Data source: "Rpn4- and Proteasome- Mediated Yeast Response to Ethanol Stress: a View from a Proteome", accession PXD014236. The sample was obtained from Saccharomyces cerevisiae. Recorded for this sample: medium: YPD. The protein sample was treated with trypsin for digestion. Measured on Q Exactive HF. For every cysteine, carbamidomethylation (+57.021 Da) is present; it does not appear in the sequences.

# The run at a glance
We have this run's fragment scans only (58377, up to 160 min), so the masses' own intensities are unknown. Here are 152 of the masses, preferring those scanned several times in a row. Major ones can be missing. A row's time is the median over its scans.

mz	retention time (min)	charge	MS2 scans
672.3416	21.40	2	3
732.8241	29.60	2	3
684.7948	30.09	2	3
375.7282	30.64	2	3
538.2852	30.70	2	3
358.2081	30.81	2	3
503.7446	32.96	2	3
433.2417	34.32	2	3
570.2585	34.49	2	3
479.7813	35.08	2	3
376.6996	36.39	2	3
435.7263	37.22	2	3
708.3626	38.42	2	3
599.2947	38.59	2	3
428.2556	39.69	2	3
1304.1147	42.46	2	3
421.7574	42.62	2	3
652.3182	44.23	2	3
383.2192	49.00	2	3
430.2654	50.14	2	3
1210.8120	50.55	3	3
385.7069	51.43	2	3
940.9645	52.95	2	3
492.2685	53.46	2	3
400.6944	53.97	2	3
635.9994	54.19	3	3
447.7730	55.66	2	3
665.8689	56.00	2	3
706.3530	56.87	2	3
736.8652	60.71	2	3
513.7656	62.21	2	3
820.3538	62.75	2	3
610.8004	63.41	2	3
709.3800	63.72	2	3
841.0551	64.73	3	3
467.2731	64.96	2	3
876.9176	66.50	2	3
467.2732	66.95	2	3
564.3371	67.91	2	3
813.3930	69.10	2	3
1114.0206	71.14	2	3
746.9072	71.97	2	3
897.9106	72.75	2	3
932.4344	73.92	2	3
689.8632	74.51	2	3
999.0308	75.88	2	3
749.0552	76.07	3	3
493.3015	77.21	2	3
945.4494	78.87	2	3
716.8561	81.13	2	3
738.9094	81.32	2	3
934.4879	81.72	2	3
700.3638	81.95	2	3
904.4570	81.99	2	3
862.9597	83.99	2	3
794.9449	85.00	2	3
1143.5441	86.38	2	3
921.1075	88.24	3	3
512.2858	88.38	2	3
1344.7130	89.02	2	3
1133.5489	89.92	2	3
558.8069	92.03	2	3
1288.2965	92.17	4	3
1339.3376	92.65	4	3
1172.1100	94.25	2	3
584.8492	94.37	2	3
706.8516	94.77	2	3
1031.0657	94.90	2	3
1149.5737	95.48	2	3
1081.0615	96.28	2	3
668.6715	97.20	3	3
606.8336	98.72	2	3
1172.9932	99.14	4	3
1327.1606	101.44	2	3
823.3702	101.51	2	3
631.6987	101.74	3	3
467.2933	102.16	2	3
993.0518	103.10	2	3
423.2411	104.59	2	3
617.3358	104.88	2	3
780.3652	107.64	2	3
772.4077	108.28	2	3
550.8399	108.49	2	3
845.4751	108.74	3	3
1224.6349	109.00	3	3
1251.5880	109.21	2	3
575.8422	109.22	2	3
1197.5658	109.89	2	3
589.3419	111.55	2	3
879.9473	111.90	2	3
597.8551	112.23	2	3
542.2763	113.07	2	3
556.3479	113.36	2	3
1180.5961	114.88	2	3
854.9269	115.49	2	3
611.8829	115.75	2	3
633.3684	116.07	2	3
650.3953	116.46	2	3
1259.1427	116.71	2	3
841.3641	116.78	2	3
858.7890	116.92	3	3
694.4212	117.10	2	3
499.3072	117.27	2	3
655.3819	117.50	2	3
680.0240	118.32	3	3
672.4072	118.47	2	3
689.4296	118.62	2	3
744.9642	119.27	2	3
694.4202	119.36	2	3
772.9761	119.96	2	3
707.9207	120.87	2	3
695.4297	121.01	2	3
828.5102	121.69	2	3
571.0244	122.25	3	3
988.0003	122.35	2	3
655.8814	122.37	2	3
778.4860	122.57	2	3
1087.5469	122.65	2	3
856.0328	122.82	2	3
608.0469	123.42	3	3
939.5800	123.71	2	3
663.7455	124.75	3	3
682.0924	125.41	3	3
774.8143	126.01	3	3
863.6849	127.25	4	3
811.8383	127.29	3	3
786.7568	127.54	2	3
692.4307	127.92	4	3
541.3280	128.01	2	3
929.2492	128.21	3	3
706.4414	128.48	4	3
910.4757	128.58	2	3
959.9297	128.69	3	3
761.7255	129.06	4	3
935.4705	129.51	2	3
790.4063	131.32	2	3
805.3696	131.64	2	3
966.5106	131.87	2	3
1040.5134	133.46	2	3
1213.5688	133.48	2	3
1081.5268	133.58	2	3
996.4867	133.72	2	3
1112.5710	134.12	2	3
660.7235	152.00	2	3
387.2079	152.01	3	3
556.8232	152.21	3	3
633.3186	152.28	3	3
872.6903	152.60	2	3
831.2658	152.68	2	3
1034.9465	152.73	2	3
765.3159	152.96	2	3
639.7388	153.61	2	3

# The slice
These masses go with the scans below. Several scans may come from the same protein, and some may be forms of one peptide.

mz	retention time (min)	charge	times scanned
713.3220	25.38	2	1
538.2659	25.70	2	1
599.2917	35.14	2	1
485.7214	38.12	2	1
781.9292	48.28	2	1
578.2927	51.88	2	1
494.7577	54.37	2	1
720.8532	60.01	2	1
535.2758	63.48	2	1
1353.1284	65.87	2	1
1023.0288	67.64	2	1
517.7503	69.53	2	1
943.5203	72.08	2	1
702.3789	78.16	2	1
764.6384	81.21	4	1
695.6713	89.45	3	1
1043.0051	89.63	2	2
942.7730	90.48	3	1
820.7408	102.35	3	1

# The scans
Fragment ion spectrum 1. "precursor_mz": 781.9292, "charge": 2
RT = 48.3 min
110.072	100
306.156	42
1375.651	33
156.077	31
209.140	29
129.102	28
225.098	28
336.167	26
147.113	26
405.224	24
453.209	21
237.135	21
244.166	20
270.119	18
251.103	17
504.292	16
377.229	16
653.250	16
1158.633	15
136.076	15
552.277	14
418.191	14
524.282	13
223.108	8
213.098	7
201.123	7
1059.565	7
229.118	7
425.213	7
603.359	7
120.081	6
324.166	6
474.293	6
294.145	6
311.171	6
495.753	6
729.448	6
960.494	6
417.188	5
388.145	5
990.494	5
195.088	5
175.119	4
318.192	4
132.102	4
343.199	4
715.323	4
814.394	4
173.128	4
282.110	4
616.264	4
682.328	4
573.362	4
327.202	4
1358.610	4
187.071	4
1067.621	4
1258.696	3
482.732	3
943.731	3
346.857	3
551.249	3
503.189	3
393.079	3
Proposed sequence: PAHVVVSNGEVEVVK, firm, 99%
Matched peaks: 147.113: y1; 474.293: y4; 573.362: y5; 960.494: y9; 1059.565: y10; 1158.633: y11; 306.156: b3; 405.224: b4; 504.292: b5; 603.359: b6; 990.494: b10; 495.753: b10^2; 129.102: y1-18; 377.229: a4; 388.145: internal SNGE; 110.072: H immonium

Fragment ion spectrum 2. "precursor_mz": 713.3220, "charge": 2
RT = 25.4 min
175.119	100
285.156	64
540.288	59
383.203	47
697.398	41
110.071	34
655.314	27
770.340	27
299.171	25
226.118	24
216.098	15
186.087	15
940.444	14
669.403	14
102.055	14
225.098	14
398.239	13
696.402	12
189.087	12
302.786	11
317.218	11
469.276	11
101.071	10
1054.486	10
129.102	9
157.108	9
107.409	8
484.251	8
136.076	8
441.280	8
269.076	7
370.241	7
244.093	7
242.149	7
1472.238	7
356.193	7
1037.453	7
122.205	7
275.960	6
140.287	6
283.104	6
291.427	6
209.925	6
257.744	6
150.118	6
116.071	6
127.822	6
Proposed sequence: NEQNGIDDHVER, firm, 99%
Matched peaks: 175.119: y1; 540.288: y4; 655.314: y5; 770.340: y6; 940.444: y8; 1054.486: y9; 244.093: b2; 157.108: y1-18; 1037.453: y9-17; 216.098: a2; 285.156: internal NGI; 101.071: Q immonium; 102.055: E immonium; 110.071: H immonium

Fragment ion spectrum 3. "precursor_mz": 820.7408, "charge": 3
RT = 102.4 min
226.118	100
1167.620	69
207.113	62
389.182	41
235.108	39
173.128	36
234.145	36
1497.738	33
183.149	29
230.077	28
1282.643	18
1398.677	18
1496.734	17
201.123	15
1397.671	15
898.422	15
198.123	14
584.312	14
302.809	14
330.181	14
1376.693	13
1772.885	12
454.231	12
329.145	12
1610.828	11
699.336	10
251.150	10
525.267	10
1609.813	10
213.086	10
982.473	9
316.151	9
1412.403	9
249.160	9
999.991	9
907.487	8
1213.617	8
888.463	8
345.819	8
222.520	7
Proposed sequence: FSLDPQYLVDDLRPEFAGYSK, firm, 99%
Matched peaks: 234.145: y2; 454.231: y4; 525.267: y5; 1167.620: y10; 584.312: y10^2; 1282.643: y11; 1397.671: y12; 699.336: y12^2; 1496.734: y13; 1609.813: y14; 1772.885: y15; 235.108: b2; 330.181: b3-18; 207.113: a2; 173.128: internal SL-28; 198.123: internal PQ-28; 201.123: internal SL; 213.086: internal DP; 226.118: internal PQ; 316.151: internal SLD; 389.182: internal PQY; 1398.677: y12 M+1; 1610.828: y14 M+1

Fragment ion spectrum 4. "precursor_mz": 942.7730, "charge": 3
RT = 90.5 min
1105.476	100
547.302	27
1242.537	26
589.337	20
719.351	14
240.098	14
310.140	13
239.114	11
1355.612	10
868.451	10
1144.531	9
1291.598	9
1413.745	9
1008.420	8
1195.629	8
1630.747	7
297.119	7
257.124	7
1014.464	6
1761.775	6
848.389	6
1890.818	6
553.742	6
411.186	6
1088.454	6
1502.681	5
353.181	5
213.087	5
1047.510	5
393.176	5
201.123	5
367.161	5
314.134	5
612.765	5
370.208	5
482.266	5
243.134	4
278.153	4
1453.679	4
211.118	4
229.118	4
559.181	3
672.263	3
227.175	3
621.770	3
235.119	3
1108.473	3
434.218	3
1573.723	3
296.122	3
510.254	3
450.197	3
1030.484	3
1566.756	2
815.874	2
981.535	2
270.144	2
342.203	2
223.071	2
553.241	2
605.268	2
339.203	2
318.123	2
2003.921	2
Proposed sequence: QQGPPDTVLEMGAFLHPCEGDIVCR, firm, 99%
Matched peaks: 434.218: y3; 547.302: y4; 719.351: y6; 848.389: y7; 1008.420: y8; 1105.476: y9; 553.241: y9^2; 1242.537: y10; 621.770: y10^2; 1355.612: y11; 1502.681: y12; 1573.723: y13; 1630.747: y14; 815.874: y14^2; 1761.775: y15; 1890.818: y16; 2003.921: y17; 257.124: b2; 318.123: y2-17; 1088.454: y9-17; 612.765: y10-18^2; 239.114: b2-18; 240.098: b2-17; 297.119: b3-17; 605.268: b6-18; 1047.510: b10-18; 1453.679: b14-18; 1566.756: b15-18; 201.123: internal TV; 213.087: internal PD; 229.118: internal DI; 235.119: internal HP; 243.134: internal LE; 296.122: internal PDT-18; 310.140: internal PPD; 314.134: internal PDT; 342.203: internal VLE; 367.161: internal GPPD; 411.186: internal PPDT; 510.254: internal PPDTV; 559.181: internal PCEGD; 672.263: internal PCEGDI

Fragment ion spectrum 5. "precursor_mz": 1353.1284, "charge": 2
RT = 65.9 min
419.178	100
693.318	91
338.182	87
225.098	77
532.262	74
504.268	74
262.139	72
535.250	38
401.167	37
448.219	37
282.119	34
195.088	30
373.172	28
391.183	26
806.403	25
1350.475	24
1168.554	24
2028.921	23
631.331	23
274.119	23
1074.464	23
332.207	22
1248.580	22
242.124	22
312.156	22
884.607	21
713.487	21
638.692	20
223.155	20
Proposed sequence: GHSHIVQDCTLTADGAYALSASWDK picked at isotope +2, firm, 99%
Matched peaks: 262.139: y2; 448.219: y3; 535.250: y4; 693.318: y6; 806.403: y7; 1168.554: y11; 195.088: b2; 282.119: b3; 419.178: b4; 532.262: b5; 631.331: b6; 1248.580: b11; 401.167: b4-18; 391.183: a4; 504.268: a5; 225.098: internal HS; 274.119: internal SW; 338.182: internal SHI

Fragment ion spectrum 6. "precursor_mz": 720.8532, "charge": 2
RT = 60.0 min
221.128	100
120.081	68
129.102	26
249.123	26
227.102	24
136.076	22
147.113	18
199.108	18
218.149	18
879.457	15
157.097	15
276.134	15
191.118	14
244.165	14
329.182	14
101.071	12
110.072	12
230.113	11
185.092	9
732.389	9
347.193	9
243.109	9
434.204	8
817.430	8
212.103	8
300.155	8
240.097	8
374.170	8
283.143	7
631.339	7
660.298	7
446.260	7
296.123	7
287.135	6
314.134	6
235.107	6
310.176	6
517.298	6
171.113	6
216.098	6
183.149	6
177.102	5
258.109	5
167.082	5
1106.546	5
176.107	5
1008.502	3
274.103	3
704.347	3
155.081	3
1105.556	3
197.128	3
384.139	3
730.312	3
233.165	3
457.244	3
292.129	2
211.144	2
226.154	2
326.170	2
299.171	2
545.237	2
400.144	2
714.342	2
Proposed sequence: TFSPEFTNAVEAK, firm, 99%
Matched peaks: 147.113: y1; 218.149: y2; 347.193: y3; 446.260: y4; 517.298: y5; 631.339: y6; 732.389: y7; 879.457: y8; 1008.502: y9; 1105.556: y10; 249.123: b2; 129.102: y1-18; 329.182: y3-18; 221.128: a2; 157.097: internal SP-28; 167.082: internal SP-18; 171.113: internal AV; 185.092: internal SP; 199.108: internal PE-28; 216.098: internal TN; 227.102: internal PE; 235.107: internal FS; 287.135: internal TNA; 296.123: internal SPE-18; 300.155: internal AVE; 314.134: internal SPE; 374.170: internal PEF; 434.204: internal FTNA; 660.298: internal PEFTNA; 120.081: F immonium

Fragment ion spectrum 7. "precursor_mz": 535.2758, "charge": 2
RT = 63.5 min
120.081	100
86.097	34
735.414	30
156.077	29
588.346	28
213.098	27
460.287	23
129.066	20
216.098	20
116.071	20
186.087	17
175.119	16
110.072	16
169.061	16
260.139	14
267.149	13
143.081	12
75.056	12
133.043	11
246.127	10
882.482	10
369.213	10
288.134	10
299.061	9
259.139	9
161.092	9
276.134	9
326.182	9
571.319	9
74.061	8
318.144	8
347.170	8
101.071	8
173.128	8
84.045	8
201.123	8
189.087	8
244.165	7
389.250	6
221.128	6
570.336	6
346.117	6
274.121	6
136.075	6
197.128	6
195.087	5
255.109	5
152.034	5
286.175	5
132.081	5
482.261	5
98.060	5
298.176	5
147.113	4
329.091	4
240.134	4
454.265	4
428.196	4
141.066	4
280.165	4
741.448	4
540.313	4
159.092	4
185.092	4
Proposed sequence: GQCLATLLGH, firm, 99%
Matched peaks: 156.077: y1; 213.098: y2; 326.182: y3; 540.313: y5; 186.087: b2; 346.117: b3; 195.087: y2-18; 169.061: b2-17; 329.091: b3-17; 286.175: internal LAT; 74.061: T immonium; 84.045: Q-17 immonium; 86.097: L/I immonium; 101.071: Q immonium; 110.072: H immonium; 133.043: C(cam) immonium

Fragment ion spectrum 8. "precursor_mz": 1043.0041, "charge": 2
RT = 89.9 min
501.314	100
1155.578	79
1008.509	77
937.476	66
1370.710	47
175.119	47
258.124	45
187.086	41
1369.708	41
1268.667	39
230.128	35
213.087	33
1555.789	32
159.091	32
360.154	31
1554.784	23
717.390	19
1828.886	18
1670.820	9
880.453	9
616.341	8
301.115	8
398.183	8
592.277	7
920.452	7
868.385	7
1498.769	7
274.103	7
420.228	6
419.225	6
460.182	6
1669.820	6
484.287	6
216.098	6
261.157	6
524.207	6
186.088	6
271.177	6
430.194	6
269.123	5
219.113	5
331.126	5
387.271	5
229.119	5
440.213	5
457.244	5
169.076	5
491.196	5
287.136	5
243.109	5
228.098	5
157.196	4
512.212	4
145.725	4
Proposed sequence: AWSADGQTLFAGYTDNVIR, firm, 98%
Matched peaks: 175.119: y1; 387.271: y3; 501.314: y4; 616.341: y5; 717.390: y6; 880.453: y7; 937.476: y8; 1008.509: y9; 1155.578: y10; 1268.667: y11; 1369.708: y12; 1554.784: y14; 1669.820: y15; 258.124: b2; 271.177: y2-17; 484.287: y4-17; 920.452: y8-17; 398.183: b4-18; 230.128: a2; 186.088: internal GQ; 219.113: internal FA; 269.123: internal GQT-18; 274.103: internal SAD; 287.136: internal GQT; 301.115: internal DGQ; 331.126: internal TDN; 430.194: internal TDNV; 460.182: internal WSAD; 159.091: W immonium; 1370.710: y12 M+1; 1555.789: y14 M+1; 1670.820: y15 M+1

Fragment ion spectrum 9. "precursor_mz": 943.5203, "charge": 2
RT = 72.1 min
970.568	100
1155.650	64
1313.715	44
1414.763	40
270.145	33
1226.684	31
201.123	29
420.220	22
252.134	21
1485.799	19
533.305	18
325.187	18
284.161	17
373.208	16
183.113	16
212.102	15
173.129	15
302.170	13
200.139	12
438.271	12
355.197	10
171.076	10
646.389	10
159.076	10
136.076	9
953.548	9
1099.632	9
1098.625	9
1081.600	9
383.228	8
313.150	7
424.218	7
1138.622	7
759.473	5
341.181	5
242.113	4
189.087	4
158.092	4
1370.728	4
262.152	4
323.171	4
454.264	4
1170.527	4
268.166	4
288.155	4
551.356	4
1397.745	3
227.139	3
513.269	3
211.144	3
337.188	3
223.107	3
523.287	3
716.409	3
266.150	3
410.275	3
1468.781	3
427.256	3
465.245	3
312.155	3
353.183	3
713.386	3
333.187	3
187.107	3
Proposed sequence: VTSLATSAGQPNLLLSASR, firm, 99%
Matched peaks: 262.152: y2; 333.187: y3; 420.220: y4; 533.305: y5; 646.389: y6; 759.473: y7; 970.568: y9; 1098.625: y10; 1155.650: y11; 1226.684: y12; 1313.715: y13; 1414.763: y14; 1485.799: y15; 201.123: b2; 288.155: b3; 158.092: y1-17; 953.548: y9-17; 1081.600: y10-17; 1138.622: y11-17; 1397.745: y14-17; 1468.781: y15-17; 183.113: b2-18; 270.145: b3-18; 383.228: b4-18; 454.264: b5-18; 713.386: b8-18; 173.129: a2; 159.076: internal SA; 171.076: internal TS-18; 189.087: internal TS; 212.102: internal PN; 284.161: internal TSL-18; 302.170: internal TSL; 325.187: internal PNL; 373.208: internal TSLA; 438.271: internal PNLL; 551.356: internal PNLLL; 1099.632: y10 M+1

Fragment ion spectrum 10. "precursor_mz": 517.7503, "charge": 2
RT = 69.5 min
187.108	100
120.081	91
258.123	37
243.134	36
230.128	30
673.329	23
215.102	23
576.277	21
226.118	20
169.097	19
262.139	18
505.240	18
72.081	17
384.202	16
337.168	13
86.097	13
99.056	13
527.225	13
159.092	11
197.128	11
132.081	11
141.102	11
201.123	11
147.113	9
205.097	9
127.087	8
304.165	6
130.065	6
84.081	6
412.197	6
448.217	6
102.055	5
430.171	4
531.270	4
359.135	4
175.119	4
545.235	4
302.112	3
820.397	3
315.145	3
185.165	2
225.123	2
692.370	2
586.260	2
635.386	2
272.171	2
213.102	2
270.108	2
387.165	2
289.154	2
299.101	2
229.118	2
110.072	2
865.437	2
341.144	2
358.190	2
Proposed sequence: DVFPAGWDK, firm, 99%
Matched peaks: 147.113: y1; 262.139: y2; 448.217: y3; 505.240: y4; 576.277: y5; 673.329: y6; 337.168: y6^2; 820.397: y7; 215.102: b2; 187.108: a2; 141.102: internal PA-28; 169.097: internal PA; 226.118: internal PAG; 302.112: internal WD; 315.145: internal AGW; 359.135: internal GWD; 412.197: internal PAGW; 430.171: internal AGWD; 527.225: internal PAGWD; 72.081: V immonium; 84.081: K-17 immonium; 120.081: F immonium; 159.092: W immonium

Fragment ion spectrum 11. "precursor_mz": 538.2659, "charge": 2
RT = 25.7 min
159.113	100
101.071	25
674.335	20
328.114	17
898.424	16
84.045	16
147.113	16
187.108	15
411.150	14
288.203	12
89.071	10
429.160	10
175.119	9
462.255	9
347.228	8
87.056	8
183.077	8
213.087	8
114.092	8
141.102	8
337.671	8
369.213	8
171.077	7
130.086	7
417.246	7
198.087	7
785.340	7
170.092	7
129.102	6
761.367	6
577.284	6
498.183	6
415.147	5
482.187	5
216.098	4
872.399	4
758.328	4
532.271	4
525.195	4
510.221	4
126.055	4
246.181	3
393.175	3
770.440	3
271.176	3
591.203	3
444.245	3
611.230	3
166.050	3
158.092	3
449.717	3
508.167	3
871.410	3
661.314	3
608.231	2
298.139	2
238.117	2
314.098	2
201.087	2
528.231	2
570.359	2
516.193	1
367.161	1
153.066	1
Proposed sequence: SVQSPDDTVK, firm, 99%
Matched peaks: 147.113: y1; 246.181: y2; 347.228: y3; 462.255: y4; 577.284: y5; 674.335: y6; 337.671: y6^2; 761.367: y7; 187.108: b2; 129.102: y1-18; 130.086: y1-17; 444.245: y4-18; 871.410: y8-18; 872.399: y8-17; 298.139: b3-17; 159.113: a2; 198.087: internal QS-18; 213.087: internal PD; 216.098: internal QS; 328.114: internal PDD; 415.147: internal SPDD; 429.160: internal PDDT; 528.231: internal PDDTV; 84.045: Q-17 immonium; 101.071: Q immonium

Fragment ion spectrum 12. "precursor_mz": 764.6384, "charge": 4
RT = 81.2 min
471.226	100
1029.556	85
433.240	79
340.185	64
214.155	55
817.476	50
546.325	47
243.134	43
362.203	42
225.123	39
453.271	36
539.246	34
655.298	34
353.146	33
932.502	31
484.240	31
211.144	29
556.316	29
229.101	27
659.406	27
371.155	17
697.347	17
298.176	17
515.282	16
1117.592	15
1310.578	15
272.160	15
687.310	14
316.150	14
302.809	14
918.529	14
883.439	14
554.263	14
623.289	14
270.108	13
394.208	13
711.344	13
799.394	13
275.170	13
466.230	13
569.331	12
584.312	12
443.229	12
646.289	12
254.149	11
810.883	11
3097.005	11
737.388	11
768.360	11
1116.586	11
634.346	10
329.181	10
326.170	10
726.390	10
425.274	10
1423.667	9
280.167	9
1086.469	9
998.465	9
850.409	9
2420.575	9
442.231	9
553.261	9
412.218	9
Proposed sequence: QIEADFIGHNSNINTLTASPDGTLIASAGK, good, 90%
Matched peaks: 275.170: y3; 362.203: y4; 433.240: y5; 546.325: y6; 659.406: y7; 817.476: y9; 932.502: y10; 1029.556: y11; 515.282: y11^2; 1116.586: y12; 442.231: b4; 225.123: b2-17; 539.246: b5-18; 799.394: b7-18; 554.263: b10-18^2; 655.298: b12-17^2; 711.344: b13-18^2; 768.360: b14-18^2; 214.155: a2; 243.134: internal IE; 254.149: internal GTL-18; 270.108: internal PDG; 272.160: internal GTL; 329.181: internal INT; 371.155: internal ASPD; 484.240: internal PDGTL

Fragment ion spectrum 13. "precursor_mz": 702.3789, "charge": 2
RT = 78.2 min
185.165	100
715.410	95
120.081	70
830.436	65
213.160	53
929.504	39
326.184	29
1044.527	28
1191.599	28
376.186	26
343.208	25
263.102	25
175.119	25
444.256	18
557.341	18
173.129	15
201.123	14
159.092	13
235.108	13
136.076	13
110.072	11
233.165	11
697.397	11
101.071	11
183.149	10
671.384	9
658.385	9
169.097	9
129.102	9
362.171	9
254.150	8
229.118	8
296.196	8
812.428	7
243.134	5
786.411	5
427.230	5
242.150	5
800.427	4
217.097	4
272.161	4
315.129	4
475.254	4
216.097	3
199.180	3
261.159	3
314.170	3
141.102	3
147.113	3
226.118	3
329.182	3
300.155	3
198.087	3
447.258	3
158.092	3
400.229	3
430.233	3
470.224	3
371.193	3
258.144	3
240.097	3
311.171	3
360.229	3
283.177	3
Proposed sequence: VLFDVDGTLTPAR, firm, 99%
Matched peaks: 175.119: y1; 343.208: y3; 444.256: y4; 557.341: y5; 658.385: y6; 715.410: y7; 830.436: y8; 929.504: y9; 1044.527: y10; 1191.599: y11; 213.160: b2; 360.229: b3; 475.254: b4; 158.092: y1-17; 326.184: y3-17; 427.230: y4-17; 697.397: y7-18; 812.428: y8-18; 185.165: a2; 447.258: a4; 141.102: internal PA-28; 169.097: internal PA; 233.165: internal LF-28; 235.108: internal FD-28; 254.150: internal GTL-18; 261.159: internal LF; 263.102: internal FD; 272.161: internal GTL; 362.171: internal FDV; 376.186: internal LFD; 120.081: F immonium

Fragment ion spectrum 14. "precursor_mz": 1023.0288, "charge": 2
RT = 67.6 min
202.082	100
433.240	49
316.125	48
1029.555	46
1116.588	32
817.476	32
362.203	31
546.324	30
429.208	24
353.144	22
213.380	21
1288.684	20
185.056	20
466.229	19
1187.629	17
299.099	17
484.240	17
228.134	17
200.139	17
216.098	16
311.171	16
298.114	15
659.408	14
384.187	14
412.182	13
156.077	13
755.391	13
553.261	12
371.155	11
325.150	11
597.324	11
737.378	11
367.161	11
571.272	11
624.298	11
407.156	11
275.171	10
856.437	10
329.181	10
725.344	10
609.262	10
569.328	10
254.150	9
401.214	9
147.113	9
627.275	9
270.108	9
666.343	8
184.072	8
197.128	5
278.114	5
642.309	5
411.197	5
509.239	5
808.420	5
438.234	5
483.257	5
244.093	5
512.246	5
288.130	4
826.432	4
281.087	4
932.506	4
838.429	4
Against scan 12, this peptide measures about 1010.48 Da lighter. The peaks in common include scan 12's y4, y5, y6, y7, y9, y10, y11 and y12.
Proposed sequence: NSNINTLTASPDGTLIASAGK, firm, 98%
Matched peaks: 147.113: y1; 275.171: y3; 362.203: y4; 433.240: y5; 546.324: y6; 659.408: y7; 817.476: y9; 932.506: y10; 1029.555: y11; 1116.588: y12; 1187.629: y13; 1288.684: y14; 202.082: b2; 316.125: b3; 429.208: b4; 184.072: b2-18; 185.056: b2-17; 298.114: b3-18; 299.099: b3-17; 411.197: b4-18; 412.182: b4-17; 627.275: b6-17; 288.130: a3; 401.214: a4; 200.139: internal NI-28; 216.098: internal NT; 228.134: internal NI; 270.108: internal PDG; 311.171: internal INT-18; 329.181: internal INT; 371.155: internal ASPD; 484.240: internal PDGTL; 597.324: internal PDGTLI

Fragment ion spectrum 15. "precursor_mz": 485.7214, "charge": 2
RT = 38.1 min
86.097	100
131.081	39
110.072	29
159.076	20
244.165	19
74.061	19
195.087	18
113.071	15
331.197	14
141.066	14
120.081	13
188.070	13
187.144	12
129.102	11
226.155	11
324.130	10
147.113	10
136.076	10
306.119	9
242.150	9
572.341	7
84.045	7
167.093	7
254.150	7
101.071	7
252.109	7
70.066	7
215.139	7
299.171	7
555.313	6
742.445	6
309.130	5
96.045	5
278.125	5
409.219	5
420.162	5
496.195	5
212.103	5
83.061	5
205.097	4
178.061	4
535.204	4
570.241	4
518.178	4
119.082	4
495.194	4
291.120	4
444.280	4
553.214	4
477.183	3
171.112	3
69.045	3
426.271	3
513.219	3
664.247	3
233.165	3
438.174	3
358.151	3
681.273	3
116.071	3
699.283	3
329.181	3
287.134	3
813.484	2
Proposed sequence: GTLEGHNGW, good, 90%
Matched peaks: 205.097: y1; 513.219: y4; 570.241: y5; 699.283: y6; 159.076: b2; 358.151: y3-18; 496.195: y4-17; 553.214: y5-17; 681.273: y6-18; 141.066: b2-18; 254.150: b3-18; 131.081: a2; 244.165: a3; 167.093: internal GH-28; 187.144: internal TL-28; 195.087: internal GH; 215.139: internal TL; 252.109: internal HN; 306.119: internal EGH-18; 309.130: internal GHN; 324.130: internal EGH; 438.174: internal EGHN; 74.061: T immonium; 84.045: E-18 immonium; 86.097: L/I immonium; 110.072: H immonium

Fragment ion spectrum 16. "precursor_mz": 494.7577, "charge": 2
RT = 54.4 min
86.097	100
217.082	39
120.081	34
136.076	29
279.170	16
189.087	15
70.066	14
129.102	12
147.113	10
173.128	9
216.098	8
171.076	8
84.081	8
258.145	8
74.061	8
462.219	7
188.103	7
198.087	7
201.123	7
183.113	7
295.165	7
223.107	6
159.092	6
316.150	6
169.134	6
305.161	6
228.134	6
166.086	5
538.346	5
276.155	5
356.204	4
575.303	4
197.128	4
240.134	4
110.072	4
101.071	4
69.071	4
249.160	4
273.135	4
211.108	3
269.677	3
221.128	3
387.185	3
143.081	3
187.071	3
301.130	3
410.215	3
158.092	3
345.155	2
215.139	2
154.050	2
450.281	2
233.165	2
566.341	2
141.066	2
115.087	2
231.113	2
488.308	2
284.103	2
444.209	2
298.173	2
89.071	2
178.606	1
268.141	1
Proposed sequence: INWLGEEK, fair, 75%; else none of these, speculative, 25%
Matched peaks: 147.113: y1; 276.155: y2; 462.219: y4; 575.303: y5; 228.134: b2; 129.102: y1-18; 258.145: y2-18; 387.185: y3-18; 444.209: y4-18; 211.108: b2-17; 84.081: K-17 immonium; 86.097: L/I immonium; 159.092: W immonium

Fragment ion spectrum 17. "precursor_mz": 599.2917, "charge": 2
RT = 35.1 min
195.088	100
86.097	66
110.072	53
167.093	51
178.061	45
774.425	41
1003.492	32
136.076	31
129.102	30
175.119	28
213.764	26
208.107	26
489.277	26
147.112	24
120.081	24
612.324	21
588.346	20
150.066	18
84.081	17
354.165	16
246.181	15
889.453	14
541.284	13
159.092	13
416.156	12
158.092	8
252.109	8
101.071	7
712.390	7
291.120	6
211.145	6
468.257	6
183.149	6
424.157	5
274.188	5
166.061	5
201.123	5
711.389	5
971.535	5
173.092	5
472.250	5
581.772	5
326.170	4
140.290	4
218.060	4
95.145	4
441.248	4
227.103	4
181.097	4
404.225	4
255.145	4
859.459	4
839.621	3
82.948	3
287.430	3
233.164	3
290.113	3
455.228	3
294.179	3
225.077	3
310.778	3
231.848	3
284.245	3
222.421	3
Proposed sequence: GHNDWVSQVR, firm, 99%
Matched peaks: 175.119: y1; 274.188: y2; 489.277: y4; 588.346: y5; 774.425: y6; 889.453: y7; 1003.492: y8; 195.088: b2; 424.157: b4; 158.092: y1-17; 472.250: y4-17; 291.120: b3-18; 167.093: a2; 252.109: internal HN; 416.156: internal NDW; 101.071: Q immonium; 110.072: H immonium; 159.092: W immonium

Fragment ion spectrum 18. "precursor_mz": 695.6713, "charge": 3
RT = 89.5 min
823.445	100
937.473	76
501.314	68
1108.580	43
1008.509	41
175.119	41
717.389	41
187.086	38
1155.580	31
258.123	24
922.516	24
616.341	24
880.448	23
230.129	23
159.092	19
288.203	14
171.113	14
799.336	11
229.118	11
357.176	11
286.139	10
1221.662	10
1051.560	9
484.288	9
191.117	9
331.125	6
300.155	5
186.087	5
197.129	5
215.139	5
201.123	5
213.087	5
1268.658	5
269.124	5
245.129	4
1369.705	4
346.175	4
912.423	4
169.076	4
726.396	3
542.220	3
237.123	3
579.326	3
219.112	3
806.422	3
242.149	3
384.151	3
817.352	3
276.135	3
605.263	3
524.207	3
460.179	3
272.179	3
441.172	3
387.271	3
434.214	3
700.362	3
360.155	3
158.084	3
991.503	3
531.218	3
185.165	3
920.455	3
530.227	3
Same neutral mass as scan 8, at another charge and at about the same time. Recurring here: scan 8's y5, y6, y7, y8, y9, y10, y11 and y12.
Proposed sequence: AWSADGQTLFAGYTDNVIR, firm, 99%
Matched peaks: 175.119: y1; 288.203: y2; 387.271: y3; 501.314: y4; 616.341: y5; 717.389: y6; 880.448: y7; 937.473: y8; 1008.509: y9; 1155.580: y10; 1268.658: y11; 1369.705: y12; 258.123: b2; 531.218: b5; 817.352: b8; 484.288: y4-17; 700.362: y6-17; 920.455: y8-17; 799.336: b8-18; 912.423: b9-18; 230.129: a2; 186.087: internal GQ; 191.117: internal FA-28; 197.129: internal TL-18; 215.139: internal TL; 219.112: internal FA; 276.135: internal FAG; 331.125: internal TDN; 460.179: internal WSAD; 159.092: W immonium

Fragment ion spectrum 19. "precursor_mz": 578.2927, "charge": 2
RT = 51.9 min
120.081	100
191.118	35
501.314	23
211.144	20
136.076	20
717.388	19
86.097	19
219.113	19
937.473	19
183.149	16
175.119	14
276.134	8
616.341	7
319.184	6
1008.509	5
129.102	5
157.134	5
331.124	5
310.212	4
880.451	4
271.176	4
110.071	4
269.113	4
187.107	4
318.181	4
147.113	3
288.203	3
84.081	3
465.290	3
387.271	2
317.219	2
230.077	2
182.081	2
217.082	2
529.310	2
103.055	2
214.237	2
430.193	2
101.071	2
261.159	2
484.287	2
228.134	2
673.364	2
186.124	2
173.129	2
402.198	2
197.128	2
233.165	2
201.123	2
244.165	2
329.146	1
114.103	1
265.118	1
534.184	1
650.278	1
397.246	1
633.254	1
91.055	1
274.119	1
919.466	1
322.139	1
Against scan 18, this peptide measures about 929.42 Da lighter. Recurring here: that scan's y2, y3, y4, y5, y6, y7, y8 and y9.
Proposed sequence: FAGYTDNVIR, firm, 99%
Matched peaks: 175.119: y1; 288.203: y2; 387.271: y3; 501.314: y4; 616.341: y5; 717.388: y6; 880.451: y7; 937.473: y8; 1008.509: y9; 219.113: b2; 276.134: b3; 271.176: y2-17; 484.287: y4-17; 919.466: y8-18; 191.118: a2; 217.082: internal TD; 230.077: internal DN; 265.118: internal YT; 322.139: internal GYT; 329.146: internal DNV; 331.124: internal TDN; 430.193: internal TDNV; 86.097: L/I immonium; 120.081: F immonium; 136.076: Y immonium

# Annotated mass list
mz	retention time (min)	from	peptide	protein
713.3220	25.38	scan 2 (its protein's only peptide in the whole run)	NEQNGIDDHVER	UFE1 (rests on one peptide)
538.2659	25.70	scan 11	SVQSPDDTVK	SEC53
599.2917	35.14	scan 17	GHNDWVSQVR	ASC1
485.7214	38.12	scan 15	GTLEGHNGW	ASC1
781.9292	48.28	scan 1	PAHVVVSNGEVEVVK	SCJ1
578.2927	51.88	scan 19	FAGYTDNVIR	ASC1
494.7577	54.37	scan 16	INWLGEEK (uncertain)	SEC53, if the peptide is right
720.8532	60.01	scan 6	TFSPEFTNAVEAK	PHB2
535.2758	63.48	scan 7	GQCLATLLGH	ASC1
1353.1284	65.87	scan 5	GHSHIVQDCTLTADGAYALSASWDK picked at isotope +2	ASC1
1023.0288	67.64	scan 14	NSNINTLTASPDGTLIASAGK	ASC1
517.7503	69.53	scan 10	DVFPAGWDK	SEC53
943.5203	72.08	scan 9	VTSLATSAGQPNLLLSASR	ASC1
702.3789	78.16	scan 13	VLFDVDGTLTPAR	SEC53
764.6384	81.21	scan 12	QIEADFIGHNSNINTLTASPDGTLIASAGK	ASC1
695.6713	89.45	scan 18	AWSADGQTLFAGYTDNVIR	ASC1
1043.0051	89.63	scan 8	AWSADGQTLFAGYTDNVIR	ASC1
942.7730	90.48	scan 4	QQGPPDTVLEMGAFLHPCEGDIVCR	GAR1
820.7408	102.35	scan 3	FSLDPQYLVDDLRPEFAGYSK	ASC1

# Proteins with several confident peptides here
- Scans 3, 5, 7, 8, 9, 12, 14, 15, 17, 18 and 19: 10 peptides of Small ribosomal subunit protein RACK1 (ASC1, P38011). These scans cover residues 11-38, 63-87, 138-155, 187-216, 263-283 and 293-311 of its 319 residues.
- Scans 10, 11 and 13: 3 peptides of Phosphomannomutase (SEC53, P07283). These scans cover residues 16-28, 188-196 and 237-246 of its 254 residues. Scan 16 may belong here too.